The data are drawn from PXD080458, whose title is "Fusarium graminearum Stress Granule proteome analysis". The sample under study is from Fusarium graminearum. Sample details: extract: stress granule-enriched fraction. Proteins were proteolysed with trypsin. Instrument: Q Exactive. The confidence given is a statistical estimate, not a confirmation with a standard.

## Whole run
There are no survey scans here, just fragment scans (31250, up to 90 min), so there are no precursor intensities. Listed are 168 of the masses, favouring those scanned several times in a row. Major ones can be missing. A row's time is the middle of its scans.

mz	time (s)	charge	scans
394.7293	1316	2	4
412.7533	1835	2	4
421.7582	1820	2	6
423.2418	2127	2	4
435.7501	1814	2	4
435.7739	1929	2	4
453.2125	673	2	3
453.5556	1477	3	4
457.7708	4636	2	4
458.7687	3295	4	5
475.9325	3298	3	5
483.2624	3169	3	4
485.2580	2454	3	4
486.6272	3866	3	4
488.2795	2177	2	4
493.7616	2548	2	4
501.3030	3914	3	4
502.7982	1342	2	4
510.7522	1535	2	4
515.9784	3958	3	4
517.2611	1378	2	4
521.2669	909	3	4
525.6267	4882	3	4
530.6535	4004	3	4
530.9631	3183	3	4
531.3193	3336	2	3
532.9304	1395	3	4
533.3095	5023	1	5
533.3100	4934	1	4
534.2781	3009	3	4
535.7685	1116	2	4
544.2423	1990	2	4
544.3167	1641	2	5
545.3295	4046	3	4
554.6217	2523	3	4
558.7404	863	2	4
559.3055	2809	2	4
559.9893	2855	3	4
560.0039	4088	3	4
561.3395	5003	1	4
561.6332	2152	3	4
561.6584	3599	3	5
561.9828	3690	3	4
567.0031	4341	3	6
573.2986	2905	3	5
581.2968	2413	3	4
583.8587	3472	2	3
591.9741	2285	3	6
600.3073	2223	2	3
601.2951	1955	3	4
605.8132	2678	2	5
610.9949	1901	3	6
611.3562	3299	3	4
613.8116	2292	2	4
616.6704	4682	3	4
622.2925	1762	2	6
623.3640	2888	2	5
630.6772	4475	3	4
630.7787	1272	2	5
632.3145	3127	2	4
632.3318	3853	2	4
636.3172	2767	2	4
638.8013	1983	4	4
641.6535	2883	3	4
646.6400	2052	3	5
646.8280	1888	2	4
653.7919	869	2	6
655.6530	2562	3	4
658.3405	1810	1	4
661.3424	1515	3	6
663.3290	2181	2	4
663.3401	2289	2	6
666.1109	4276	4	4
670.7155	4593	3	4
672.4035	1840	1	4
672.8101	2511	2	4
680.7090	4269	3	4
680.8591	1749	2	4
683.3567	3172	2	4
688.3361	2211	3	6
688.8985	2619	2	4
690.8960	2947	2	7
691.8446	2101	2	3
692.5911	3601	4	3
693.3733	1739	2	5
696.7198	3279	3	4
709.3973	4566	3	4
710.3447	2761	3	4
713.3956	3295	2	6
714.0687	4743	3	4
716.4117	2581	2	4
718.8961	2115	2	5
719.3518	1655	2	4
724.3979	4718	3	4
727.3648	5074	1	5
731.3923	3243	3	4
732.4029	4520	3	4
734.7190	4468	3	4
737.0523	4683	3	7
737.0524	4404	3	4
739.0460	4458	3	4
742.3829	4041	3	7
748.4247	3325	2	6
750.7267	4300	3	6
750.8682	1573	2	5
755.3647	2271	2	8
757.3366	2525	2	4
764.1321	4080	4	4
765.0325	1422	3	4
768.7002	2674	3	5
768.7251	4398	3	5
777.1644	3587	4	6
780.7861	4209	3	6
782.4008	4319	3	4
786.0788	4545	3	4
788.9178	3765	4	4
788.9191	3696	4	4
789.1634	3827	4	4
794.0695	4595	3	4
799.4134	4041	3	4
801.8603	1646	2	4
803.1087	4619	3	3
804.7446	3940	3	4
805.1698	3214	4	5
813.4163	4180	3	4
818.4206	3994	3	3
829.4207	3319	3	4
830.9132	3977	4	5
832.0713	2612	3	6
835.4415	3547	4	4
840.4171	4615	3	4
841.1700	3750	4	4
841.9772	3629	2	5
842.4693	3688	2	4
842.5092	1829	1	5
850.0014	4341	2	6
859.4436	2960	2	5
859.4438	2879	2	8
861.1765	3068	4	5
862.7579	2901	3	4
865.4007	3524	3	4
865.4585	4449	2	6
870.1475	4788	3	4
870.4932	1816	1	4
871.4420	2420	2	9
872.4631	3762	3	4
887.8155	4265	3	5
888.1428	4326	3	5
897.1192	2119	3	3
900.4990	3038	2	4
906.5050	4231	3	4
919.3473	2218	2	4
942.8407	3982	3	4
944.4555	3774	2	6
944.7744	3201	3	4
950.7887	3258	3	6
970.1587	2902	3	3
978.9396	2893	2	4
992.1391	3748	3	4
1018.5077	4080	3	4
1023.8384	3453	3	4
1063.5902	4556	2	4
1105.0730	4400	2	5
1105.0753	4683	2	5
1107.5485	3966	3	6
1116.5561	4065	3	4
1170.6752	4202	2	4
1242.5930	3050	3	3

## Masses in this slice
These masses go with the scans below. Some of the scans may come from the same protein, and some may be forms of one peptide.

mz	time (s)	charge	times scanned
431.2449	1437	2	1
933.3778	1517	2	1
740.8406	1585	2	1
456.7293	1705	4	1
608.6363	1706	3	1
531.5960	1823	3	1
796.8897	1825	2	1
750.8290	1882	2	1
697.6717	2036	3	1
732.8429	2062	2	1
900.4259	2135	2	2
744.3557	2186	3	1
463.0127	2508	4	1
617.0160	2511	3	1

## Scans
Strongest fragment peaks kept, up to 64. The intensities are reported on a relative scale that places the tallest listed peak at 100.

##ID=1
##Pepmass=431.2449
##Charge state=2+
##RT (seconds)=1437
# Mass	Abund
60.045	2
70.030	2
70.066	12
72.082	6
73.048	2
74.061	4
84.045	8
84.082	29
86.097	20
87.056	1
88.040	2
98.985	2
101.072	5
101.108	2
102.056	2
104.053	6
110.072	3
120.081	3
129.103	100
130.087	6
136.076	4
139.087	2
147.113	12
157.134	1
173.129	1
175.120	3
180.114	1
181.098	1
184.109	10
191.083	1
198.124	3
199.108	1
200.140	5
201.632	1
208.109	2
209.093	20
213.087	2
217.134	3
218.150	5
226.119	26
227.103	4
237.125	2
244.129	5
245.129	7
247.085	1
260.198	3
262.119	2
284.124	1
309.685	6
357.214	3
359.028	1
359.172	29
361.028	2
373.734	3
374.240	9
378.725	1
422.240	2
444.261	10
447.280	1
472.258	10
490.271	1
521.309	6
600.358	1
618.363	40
Likeliest peptide: DKPFNIK (95%)
Peak identities:
70.066	imm. P
84.082	imm. K-17
86.097	imm. L/I
87.056	imm. N
88.040	a1
101.108	imm. K
120.081	imm. F
129.103	y1-18
130.087	y1-17
147.113	y1
226.119	b2-18
227.103	b2-17
244.129	b2
260.198	y2
309.685	y5^2
357.214	y3-17
359.172	internal-PFN
373.734	y6^2
374.240	y3
422.240	precursor-18^2
472.258	internal-PFNI
521.309	y4
618.363	y5

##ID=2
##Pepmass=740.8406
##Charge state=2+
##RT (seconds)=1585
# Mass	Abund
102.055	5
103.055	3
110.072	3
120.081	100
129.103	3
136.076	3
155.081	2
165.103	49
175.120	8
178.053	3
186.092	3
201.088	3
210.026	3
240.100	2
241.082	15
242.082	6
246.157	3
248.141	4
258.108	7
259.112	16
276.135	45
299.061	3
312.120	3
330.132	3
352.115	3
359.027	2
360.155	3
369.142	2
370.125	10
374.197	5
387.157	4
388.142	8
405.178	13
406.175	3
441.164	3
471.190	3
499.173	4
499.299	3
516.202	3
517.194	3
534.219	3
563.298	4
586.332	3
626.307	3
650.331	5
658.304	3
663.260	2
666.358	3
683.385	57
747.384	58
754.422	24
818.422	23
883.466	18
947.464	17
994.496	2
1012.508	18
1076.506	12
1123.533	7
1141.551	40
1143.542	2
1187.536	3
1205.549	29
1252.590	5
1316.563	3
Likeliest peptide: FQEEEAPSGM(ox)LAR (99%)
Peak identities:
102.055	imm. E
120.081	imm. F
175.120	y1
201.088	internal-EA
240.100	internal-QE-18
246.157	y2
248.141	a2
258.108	internal-QE
276.135	b2
312.120	internal-EEA-18
330.132	internal-EEA
374.197	y7^2
405.178	b3
499.299	y5-64
517.194	b4-17
534.219	b4
563.298	y5
586.332	y6-64
650.331	y6
658.304	y12-18^2
663.260	b5
683.385	y7-64
747.384	y7
754.422	y8-64
818.422	y8
883.466	y9-64
947.464	y9
1012.508	y10-64
1076.506	y10
1141.551	y11-64
1187.536	y11-18
1205.549	y11

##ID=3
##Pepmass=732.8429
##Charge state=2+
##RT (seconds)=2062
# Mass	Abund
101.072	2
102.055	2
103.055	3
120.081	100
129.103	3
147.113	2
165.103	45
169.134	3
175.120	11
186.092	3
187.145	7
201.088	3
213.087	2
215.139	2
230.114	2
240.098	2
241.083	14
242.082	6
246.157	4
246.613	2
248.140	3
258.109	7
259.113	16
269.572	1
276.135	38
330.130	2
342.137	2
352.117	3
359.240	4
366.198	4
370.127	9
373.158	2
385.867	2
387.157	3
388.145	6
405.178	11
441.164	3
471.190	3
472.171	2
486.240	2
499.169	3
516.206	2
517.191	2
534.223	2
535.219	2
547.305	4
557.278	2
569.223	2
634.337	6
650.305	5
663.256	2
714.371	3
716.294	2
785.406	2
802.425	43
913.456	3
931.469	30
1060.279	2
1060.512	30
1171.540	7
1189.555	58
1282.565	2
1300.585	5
Relative to scan 2, this peptide measures about 16.00 Da lighter. The peaks in common include that scan's b2, b3, b4, y1 and y2. Shifted by that mass, divided by the ion's charge: that scan's y5 to 547.305, y6 to 634.337, y7^2 to 366.198, y8 to 802.425, y9 to 931.469.
Likeliest peptide: FQEEEAPSGMLAR (99%)
Peak identities:
101.072	imm. Q
102.055	imm. E
120.081	imm. F
175.120	y1
201.088	internal-EA
230.114	internal-QE-28
240.098	internal-QE-18
246.157	y2
248.140	a2
258.109	internal-QE
276.135	b2
330.130	internal-EEA
359.240	y3
366.198	y7^2
373.158	internal-PSGM
405.178	b3
486.240	internal-PSGML
516.206	b4-18
517.191	b4-17
534.223	b4
547.305	y5
557.278	internal-PSGMLA
634.337	y6
650.305	y12-18^2
716.294	b6-18
785.406	y8-17
802.425	y8
913.456	y9-18
931.469	y9
1060.512	y10
1171.540	y11-18
1189.555	y11
1300.585	y12-17

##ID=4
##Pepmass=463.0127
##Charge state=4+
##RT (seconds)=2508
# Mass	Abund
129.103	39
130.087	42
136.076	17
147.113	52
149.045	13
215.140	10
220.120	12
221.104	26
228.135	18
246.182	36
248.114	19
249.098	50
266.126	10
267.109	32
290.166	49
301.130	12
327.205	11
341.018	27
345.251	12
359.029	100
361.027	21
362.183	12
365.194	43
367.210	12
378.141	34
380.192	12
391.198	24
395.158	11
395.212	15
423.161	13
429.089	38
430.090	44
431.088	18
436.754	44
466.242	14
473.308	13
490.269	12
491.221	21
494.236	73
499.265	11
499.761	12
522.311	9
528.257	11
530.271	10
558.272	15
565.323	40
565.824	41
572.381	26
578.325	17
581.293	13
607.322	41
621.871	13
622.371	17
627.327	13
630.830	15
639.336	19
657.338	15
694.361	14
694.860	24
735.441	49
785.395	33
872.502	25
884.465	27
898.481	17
Likeliest peptide: VQHEILSGLHYVQVVK (99%)
Peak identities:
129.103	y1-18
130.087	y1-17
136.076	imm. Y
147.113	y1
228.135	b2
246.182	y2
327.205	internal-VQV
345.251	y3
362.183	internal-HEI-18
365.194	b3
380.192	internal-HEI
391.198	internal-YVQ
436.754	y7^2
466.242	a4
473.308	y4
490.269	internal-YVQV
494.236	b4
528.257	internal-HYVQ
565.323	y10^2
565.824	y10^2 M+1
572.381	y5
607.322	b5
621.871	y11^2
622.371	y11^2 M+1
630.830	b11-17^2
639.336	b11^2
735.441	y6
872.502	y7

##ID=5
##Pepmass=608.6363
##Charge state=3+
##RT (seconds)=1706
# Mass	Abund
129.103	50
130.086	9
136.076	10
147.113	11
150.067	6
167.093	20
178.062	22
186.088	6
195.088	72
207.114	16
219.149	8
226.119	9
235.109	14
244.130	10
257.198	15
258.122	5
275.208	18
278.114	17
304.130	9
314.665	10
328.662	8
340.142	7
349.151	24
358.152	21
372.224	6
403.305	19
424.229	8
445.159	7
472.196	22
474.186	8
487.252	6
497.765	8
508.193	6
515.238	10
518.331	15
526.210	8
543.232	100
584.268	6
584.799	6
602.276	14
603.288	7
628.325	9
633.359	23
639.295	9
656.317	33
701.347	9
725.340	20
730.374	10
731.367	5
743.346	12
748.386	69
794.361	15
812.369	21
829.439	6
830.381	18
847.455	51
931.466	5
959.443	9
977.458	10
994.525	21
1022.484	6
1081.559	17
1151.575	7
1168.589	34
Likeliest peptide: GHYNAISSFVDDDKKK (99%)
Peak identities:
129.103	y1-18
130.086	y1-17
136.076	imm. Y
147.113	y1
167.093	a2
186.088	internal-NA
195.088	b2
207.114	internal-SF-28
235.109	internal-SF
244.130	internal-DK
257.198	y2-18
275.208	y2
278.114	internal-YN
328.662	b6^2
340.142	b3-18
349.151	internal-YNA
358.152	b3
372.224	internal-DKK
403.305	y3
424.229	y7^2
445.159	internal-VDDD
472.196	b4
474.186	internal-DDDK
487.252	internal-DDKK
497.765	y8^2
515.238	a5
518.331	y4
526.210	b5-17
543.232	b5
584.799	y10^2
628.325	a6
633.359	y5
639.295	b6-17
656.317	b6
725.340	b7-18
730.374	y6-18
743.346	b7
748.386	y6
812.369	b8-18
829.439	y7-18
830.381	b8
847.455	y7
959.443	b9-18
977.458	b9
994.525	y8
1081.559	y9
1168.589	y10

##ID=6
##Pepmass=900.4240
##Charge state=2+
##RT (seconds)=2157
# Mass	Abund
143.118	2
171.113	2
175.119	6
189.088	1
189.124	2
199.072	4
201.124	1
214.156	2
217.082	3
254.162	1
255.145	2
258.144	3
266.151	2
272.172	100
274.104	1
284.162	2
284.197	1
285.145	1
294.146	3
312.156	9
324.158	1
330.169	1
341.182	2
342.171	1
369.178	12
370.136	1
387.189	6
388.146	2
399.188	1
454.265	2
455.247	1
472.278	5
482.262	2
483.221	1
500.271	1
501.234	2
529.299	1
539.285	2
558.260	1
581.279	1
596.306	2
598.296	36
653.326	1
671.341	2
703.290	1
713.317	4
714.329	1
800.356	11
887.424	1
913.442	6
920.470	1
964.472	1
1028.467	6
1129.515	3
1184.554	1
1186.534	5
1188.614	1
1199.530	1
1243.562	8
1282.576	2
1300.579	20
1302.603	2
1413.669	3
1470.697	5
Likeliest peptide: ESLGLGGGTDISDPNDPR (99%)
Peak identities:
143.118	internal-LG-28
171.113	internal-LG
175.119	y1
189.088	a2
199.072	b2-18
201.124	internal-SL
217.082	b2
254.162	y2-18
255.145	y2-17
258.144	internal-SLG
272.172	y2
274.104	internal-GTD
284.197	internal-LGL
312.156	b3-18
330.169	b3
369.178	b4-18
387.189	b4
472.278	a5
482.262	b5-18
500.271	b5
539.285	b6-18
596.306	b7-18
598.296	y5
653.326	b8-18
671.341	b8
713.317	y6
800.356	y7
887.424	b10
913.442	y8
1028.467	y9
1129.515	y10
1184.554	b13-18
1186.534	y11
1243.562	y12
1282.576	y13-18
1300.579	y13
1413.669	b15
1470.697	y15

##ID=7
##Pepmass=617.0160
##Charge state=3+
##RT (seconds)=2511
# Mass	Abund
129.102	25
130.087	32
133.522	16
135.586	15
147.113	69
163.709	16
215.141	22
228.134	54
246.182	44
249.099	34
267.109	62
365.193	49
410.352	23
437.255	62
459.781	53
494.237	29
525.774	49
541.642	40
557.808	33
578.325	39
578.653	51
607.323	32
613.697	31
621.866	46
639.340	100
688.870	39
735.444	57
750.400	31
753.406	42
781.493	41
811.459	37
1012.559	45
The same neutral mass as scan 4, at another charge and at about the same time. The peaks in common include that scan's b3, b4, b5, b11^2, y1, y2, y6 and y11^2.
Likeliest peptide: VQHEILSGLHYVQVVK (99%)
Peak identities:
129.102	y1-18
130.087	y1-17
147.113	y1
228.134	b2
246.182	y2
249.099	internal-HE-18
267.109	internal-HE
365.193	b3
494.237	b4
557.808	b10^2
607.323	b5
621.866	y11^2
639.340	b11^2
688.870	b12^2
735.444	y6
811.459	y14^2

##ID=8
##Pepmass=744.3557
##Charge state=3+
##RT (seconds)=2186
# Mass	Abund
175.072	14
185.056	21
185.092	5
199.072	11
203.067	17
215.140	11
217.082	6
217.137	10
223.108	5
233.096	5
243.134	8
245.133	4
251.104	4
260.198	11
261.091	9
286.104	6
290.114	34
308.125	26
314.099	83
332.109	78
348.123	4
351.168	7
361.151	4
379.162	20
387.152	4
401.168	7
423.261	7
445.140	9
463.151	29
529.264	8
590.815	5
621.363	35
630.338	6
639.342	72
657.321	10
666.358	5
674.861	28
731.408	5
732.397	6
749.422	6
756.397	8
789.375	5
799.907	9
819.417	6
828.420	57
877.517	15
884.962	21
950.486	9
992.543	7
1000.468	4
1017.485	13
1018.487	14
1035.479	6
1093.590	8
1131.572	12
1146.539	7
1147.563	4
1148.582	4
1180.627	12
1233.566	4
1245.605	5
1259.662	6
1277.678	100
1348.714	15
Likeliest peptide: DSEMIGSYAPSTDKQPTYIK (99%)
Peak identities:
175.072	a2
185.056	b2-18
185.092	internal-PS
199.072	internal-SE-18
203.067	b2
217.082	internal-SE
217.137	internal-MI-28
223.108	internal-SY-28
233.096	internal-EM-28
245.133	internal-MI
251.104	internal-SY
260.198	y2
261.091	internal-EM
290.114	internal-GSY-18
308.125	internal-GSY
314.099	b3-18
332.109	b3
348.123	internal-SEM
379.162	internal-GSYA
401.168	internal-PSTD
423.261	y3
445.140	b4-18
463.151	b4
529.264	internal-PSTDK
590.815	y10^2
621.363	y5
630.338	y11-18^2
639.342	y11^2
657.321	internal-PSTDKQ
674.861	y12^2
731.408	y6-18
732.397	y6-17
749.422	y6
756.397	y13^2
799.907	y14^2
819.417	y15-18^2
828.420	y15^2
877.517	y7
884.962	y16^2
950.486	y17^2
992.543	y8
1093.590	y9
1180.627	y10
1259.662	y11-18
1277.678	y11
1348.714	y12

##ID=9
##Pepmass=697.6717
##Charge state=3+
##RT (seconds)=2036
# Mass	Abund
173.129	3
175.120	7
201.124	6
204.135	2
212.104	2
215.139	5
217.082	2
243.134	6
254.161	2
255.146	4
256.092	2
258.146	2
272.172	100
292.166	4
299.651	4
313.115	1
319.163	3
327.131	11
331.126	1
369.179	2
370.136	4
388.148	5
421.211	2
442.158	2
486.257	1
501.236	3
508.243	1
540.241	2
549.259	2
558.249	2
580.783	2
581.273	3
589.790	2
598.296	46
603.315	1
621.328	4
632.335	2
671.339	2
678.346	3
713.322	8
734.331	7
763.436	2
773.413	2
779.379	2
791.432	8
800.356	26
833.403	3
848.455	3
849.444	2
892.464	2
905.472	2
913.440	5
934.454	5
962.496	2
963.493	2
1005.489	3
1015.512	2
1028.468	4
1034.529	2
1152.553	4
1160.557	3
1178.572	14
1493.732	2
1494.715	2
Compared with scan 6, this peptide measures about 291.16 Da heavier. Recurring here: that scan's y1, y2, y5, y6, y7, y8 and y9. Shifted by that mass: that scan's b2 to 508.243 (b4 here), b3 to 621.328 (b5 here), b4 to 678.346 (b6 here), b5 to 791.432 (b7 here), b8 to 962.496 (b10 here).
Likeliest peptide: YKESLGLGGGTDISDPNDPR (99%)
Peak identities:
173.129	internal-SL-28
175.120	y1
201.124	internal-SL
212.104	internal-PN
217.082	internal-ES
254.161	y2-18
255.146	y2-17
258.146	internal-KE
272.172	y2
292.166	b2
299.651	y5^2
327.131	internal-DPN
331.126	internal-GGTD
421.211	b3
442.158	internal-DPND
508.243	b4
580.783	b12-18^2
581.273	y5-17
589.790	b12^2
598.296	y5
603.315	b5-18
621.328	b5
678.346	b6
713.322	y6
763.436	a7
791.432	b7
800.356	y7
848.455	b8
905.472	b9
913.440	y8
962.496	b10
963.493	b10 M+1
1028.468	y9
1160.557	b12-18
1178.572	b12
Probable co-eluting peptide: IEFATVGQTEDGK (2+, m/z 697.84): y2 204.135, b2 243.134, y3 319.163, y7 734.331, y8 833.403, y9 934.454, y10 1005.489, y11 1152.553

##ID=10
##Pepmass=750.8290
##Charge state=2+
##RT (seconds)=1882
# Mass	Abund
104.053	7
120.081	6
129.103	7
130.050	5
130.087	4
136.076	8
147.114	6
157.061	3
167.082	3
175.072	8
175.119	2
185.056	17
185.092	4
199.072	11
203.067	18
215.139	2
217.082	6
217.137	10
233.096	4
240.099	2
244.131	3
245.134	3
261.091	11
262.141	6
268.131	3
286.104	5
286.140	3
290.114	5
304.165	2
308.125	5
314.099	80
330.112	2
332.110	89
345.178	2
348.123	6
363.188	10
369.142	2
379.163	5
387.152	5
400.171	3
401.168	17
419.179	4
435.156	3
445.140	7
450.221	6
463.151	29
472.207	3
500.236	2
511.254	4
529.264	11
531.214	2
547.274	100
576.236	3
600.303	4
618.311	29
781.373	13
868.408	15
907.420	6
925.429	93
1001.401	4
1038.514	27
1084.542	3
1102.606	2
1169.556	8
Relative to scan 8, the neutral mass is about 730.40 Da lighter. Shared peaks include that scan's b2, b3 and b4. Shifted by that mass: scan 8's y7 to 147.114 (y1 here), y8 to 262.141 (y2 here), y9 to 363.188 (y3 here), y10 to 450.221 (y4 here), y11 to 547.274 (y5 here).
Likeliest peptide: DSEMIGSYAPSTDK (99%)
Peak identities:
104.053	imm. M
129.103	y1-18
130.087	y1-17
136.076	imm. Y
147.114	y1
167.082	internal-PS-18
175.072	a2
185.056	b2-18
185.092	internal-PS
199.072	internal-SE-18
203.067	b2
217.082	internal-SE
217.137	internal-MI-28
233.096	internal-EM-28
244.131	y2-18
245.134	internal-MI
261.091	internal-EM
262.141	y2
268.131	internal-PST-18
286.140	internal-PST
290.114	internal-GSY-18
308.125	internal-GSY
314.099	b3-18
330.112	internal-SEM-18
332.110	b3
345.178	y3-18
348.123	internal-SEM
363.188	y3
379.163	internal-GSYA
401.168	internal-PSTD
435.156	a4
445.140	b4-18
450.221	y4
463.151	b4
529.264	y5-18
547.274	y5
576.236	b5
600.303	y6-18
618.311	y6
781.373	y7
868.408	y8
907.420	y9-18
925.429	y9
1038.514	y10
1169.556	y11

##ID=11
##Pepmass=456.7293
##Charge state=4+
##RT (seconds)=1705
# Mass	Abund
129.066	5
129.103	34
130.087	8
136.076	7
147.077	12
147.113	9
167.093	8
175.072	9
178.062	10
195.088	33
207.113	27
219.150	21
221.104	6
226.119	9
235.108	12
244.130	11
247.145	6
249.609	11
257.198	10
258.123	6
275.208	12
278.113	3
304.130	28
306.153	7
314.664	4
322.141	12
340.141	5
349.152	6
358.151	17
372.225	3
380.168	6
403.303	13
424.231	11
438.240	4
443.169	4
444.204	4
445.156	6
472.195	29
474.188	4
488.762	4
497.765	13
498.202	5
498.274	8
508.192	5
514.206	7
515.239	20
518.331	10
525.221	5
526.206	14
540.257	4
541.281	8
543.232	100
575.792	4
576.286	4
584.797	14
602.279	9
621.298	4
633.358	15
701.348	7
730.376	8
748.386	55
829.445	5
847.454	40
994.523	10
Same neutral mass as scan 5, in a different charge state and at about the same time. The peaks in common include scan 5's y4, y5, y6, y7, y7^2, y8, y8^2 and y10^2.
Likeliest peptide: GHYNAISSFVDDDKKK (99%)
Peak identities:
129.103	y1-18
130.087	y1-17
136.076	imm. Y
147.077	internal-SS-28
147.113	y1
167.093	a2
175.072	internal-SS
195.088	b2
207.113	internal-SF-28
219.150	internal-FV-28
235.108	internal-SF
244.130	internal-DK
247.145	internal-FV
257.198	y2-18
275.208	y2
278.113	internal-YN
304.130	internal-SSF-18
322.141	internal-SSF
340.141	b3-18
349.152	internal-YNA
358.151	b3
372.225	internal-DKK
403.303	y3
424.231	y7^2
445.156	internal-VDDD
472.195	b4
474.188	internal-DDDK
488.762	y8-18^2
497.765	y8^2
515.239	a5
518.331	y4
525.221	b5-18
526.206	b5-17
541.281	y9^2
543.232	b5
575.792	y10-18^2
576.286	y10-17^2
584.797	y10^2
633.358	y5
730.376	y6-18
748.386	y6
829.445	y7-18
847.454	y7
994.523	y8

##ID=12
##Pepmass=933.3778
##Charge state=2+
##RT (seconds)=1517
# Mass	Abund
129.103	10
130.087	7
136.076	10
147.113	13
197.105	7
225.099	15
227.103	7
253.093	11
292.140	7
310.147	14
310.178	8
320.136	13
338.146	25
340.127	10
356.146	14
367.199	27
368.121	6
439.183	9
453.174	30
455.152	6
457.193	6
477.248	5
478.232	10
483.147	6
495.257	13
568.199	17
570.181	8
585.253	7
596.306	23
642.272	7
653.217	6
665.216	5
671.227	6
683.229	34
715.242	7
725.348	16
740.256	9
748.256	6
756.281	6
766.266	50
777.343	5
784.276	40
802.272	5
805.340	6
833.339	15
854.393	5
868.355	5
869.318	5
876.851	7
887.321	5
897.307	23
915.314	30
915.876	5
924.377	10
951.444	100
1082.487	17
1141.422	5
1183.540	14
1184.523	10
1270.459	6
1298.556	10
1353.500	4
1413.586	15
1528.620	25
Likeliest peptide: (ac)-ASHDDDTMPEETQGYK (99%)
Peak identities:
129.103	y1-18
130.087	y1-17
136.076	imm. Y
147.113	y1
197.105	internal-SH-28
225.099	internal-SH
227.103	internal-PE
253.093	internal-HD
310.178	y2
320.136	b3-18
338.146	b3
340.127	internal-SHD
356.146	internal-PEE
367.199	y3
368.121	internal-HDD
453.174	b4
455.152	internal-SHDD
457.193	internal-PEET
477.248	y4-18
478.232	y4-17
483.147	internal-HDDD
495.257	y4
568.199	b5
585.253	internal-PEETQ
596.306	y5
642.272	internal-PEETQG
665.216	b6-18
683.229	b6
725.348	y6
756.281	a7
766.266	b7-18
784.276	b7
833.339	y14^2
854.393	y7
876.851	y15^2
887.321	a8
897.307	b8-18
915.314	b8
924.377	precursor-18^2
951.444	y8
1082.487	y9
1141.422	b10
1183.540	y10
1270.459	b11
1298.556	y11
1353.500	b12-18
1413.586	y12
1528.620	y13

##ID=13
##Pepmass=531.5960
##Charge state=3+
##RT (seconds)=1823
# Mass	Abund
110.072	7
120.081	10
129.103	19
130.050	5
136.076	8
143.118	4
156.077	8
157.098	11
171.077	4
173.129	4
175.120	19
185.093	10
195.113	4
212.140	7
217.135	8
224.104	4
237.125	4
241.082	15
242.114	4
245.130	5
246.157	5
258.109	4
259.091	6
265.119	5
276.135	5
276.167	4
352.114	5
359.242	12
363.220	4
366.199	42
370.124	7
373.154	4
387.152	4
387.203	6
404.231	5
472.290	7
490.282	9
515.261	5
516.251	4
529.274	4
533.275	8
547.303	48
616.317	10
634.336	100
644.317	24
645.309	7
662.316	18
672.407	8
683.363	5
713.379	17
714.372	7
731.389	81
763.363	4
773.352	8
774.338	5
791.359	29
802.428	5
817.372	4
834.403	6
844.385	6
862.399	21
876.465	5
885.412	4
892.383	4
Relative to scan 3, the neutral mass is about 128.09 Da heavier. Recurring here: that scan's y1, y2, y3, y5, y6, y7^2 and y8. Moved by the same mass: that scan's b2 to 404.231 (b3 here), b3 to 533.275 (b4 here), b4 to 662.316 (b5 here).
Likeliest peptide: KFQEEEAPSGMLAR (99%)
Peak identities:
120.081	imm. F
157.098	internal-PS-28
175.120	y1
185.093	internal-PS
224.104	internal-PSG-18
241.082	internal-EE-18
242.114	internal-PSG
246.157	y2
258.109	internal-QE
259.091	internal-EE
276.135	internal-FQ
359.242	y3
366.199	y7^2
373.154	internal-PSGM
387.152	internal-QEE
387.203	b3-17
404.231	b3
490.282	y4
515.261	b4-18
516.251	b4-17
533.275	b4
547.303	y5
634.336	y6
662.316	b5
713.379	y7-18
731.389	y7
763.363	a6
773.352	b6-18
774.338	b6-17
791.359	b6
802.428	y8
834.403	a7
844.385	b7-18
862.399	b7

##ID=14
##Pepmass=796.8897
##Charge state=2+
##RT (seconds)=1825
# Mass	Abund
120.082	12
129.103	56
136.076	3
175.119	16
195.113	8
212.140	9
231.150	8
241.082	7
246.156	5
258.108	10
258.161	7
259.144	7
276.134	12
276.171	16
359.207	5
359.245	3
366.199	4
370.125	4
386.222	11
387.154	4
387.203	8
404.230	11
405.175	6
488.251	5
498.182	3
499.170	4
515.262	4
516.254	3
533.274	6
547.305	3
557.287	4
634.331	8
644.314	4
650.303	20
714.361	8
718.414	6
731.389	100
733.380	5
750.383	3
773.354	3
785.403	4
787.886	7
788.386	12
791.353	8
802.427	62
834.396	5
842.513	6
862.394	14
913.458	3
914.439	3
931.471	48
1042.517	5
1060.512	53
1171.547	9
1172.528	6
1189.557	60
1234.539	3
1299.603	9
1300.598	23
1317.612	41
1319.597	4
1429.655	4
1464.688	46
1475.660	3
Same neutral mass as scan 13, in a different charge state and at about the same time. The peaks in common include scan 13's y1, y2, y3, y5, y6, y7, y7^2 and y8.
Likeliest peptide: KFQEEEAPSGMLAR (99%)
Peak identities:
120.082	imm. F
175.119	y1
246.156	y2
258.108	internal-QE
258.161	b2-18
259.144	b2-17
276.134	internal-FQ
276.171	b2
359.245	y3
366.199	y7^2
386.222	b3-18
387.154	internal-QEE
387.203	b3-17
404.230	b3
405.175	internal-FQE
515.262	b4-18
533.274	b4
547.305	y5
634.331	y6
650.303	y12-18^2
714.361	y7-17
731.389	y7
773.354	b6-18
785.403	y8-17
787.886	precursor-18^2
788.386	precursor-17^2
791.353	b6
802.427	y8
834.396	a7
862.394	b7
913.458	y9-18
914.439	y9-17
931.471	y9
1060.512	y10
1171.547	y11-18
1172.528	y11-17
1189.557	y11
1234.539	b11
1299.603	y12-18
1300.598	y12-17
1317.612	y12
1464.688	y13

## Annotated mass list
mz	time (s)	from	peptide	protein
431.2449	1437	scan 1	DKPFNIK	Rho GDP-dissociation inhibitor (A0A2H3HAJ3)
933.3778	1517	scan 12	(ac)-ASHDDDTMPEETQGYK	Rho GDP-dissociation inhibitor (A0A2H3HAJ3)
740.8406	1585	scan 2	FQEEEAPSGM(ox)LAR	Rho GDP-dissociation inhibitor (A0A2H3HAJ3)
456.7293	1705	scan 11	GHYNAISSFVDDDKKK	Rho GDP-dissociation inhibitor (A0A2H3HAJ3)
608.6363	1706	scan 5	GHYNAISSFVDDDKKK	Rho GDP-dissociation inhibitor (A0A2H3HAJ3)
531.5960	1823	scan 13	KFQEEEAPSGMLAR	Rho GDP-dissociation inhibitor (A0A2H3HAJ3)
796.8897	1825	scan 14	KFQEEEAPSGMLAR	Rho GDP-dissociation inhibitor (A0A2H3HAJ3)
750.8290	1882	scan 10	DSEMIGSYAPSTDK	Rho GDP-dissociation inhibitor (A0A2H3HAJ3)
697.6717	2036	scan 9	YKESLGLGGGTDISDPNDPR	Rho GDP-dissociation inhibitor (A0A2H3HAJ3)
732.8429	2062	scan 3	FQEEEAPSGMLAR	Rho GDP-dissociation inhibitor (A0A2H3HAJ3)
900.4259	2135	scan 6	ESLGLGGGTDISDPNDPR	Rho GDP-dissociation inhibitor (A0A2H3HAJ3)
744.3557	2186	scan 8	DSEMIGSYAPSTDKQPTYIK	Rho GDP-dissociation inhibitor (A0A2H3HAJ3)
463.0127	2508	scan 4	VQHEILSGLHYVQVVK	Rho GDP-dissociation inhibitor (A0A2H3HAJ3)
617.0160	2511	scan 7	VQHEILSGLHYVQVVK	Rho GDP-dissociation inhibitor (A0A2H3HAJ3)

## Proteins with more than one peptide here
- Scans 1, 2, 3, 4, 5, 6, 7, 8, 9, 10, 11, 12, 13 and 14: 10 peptides of Rho GDP-dissociation inhibitor (FUG_LOCUS337095, A0A2H3HAJ3, Gibberella zeae). These scans cover residues 2-17, 41-60, 92-98, 111-126 and 135-184 of its 198 residues.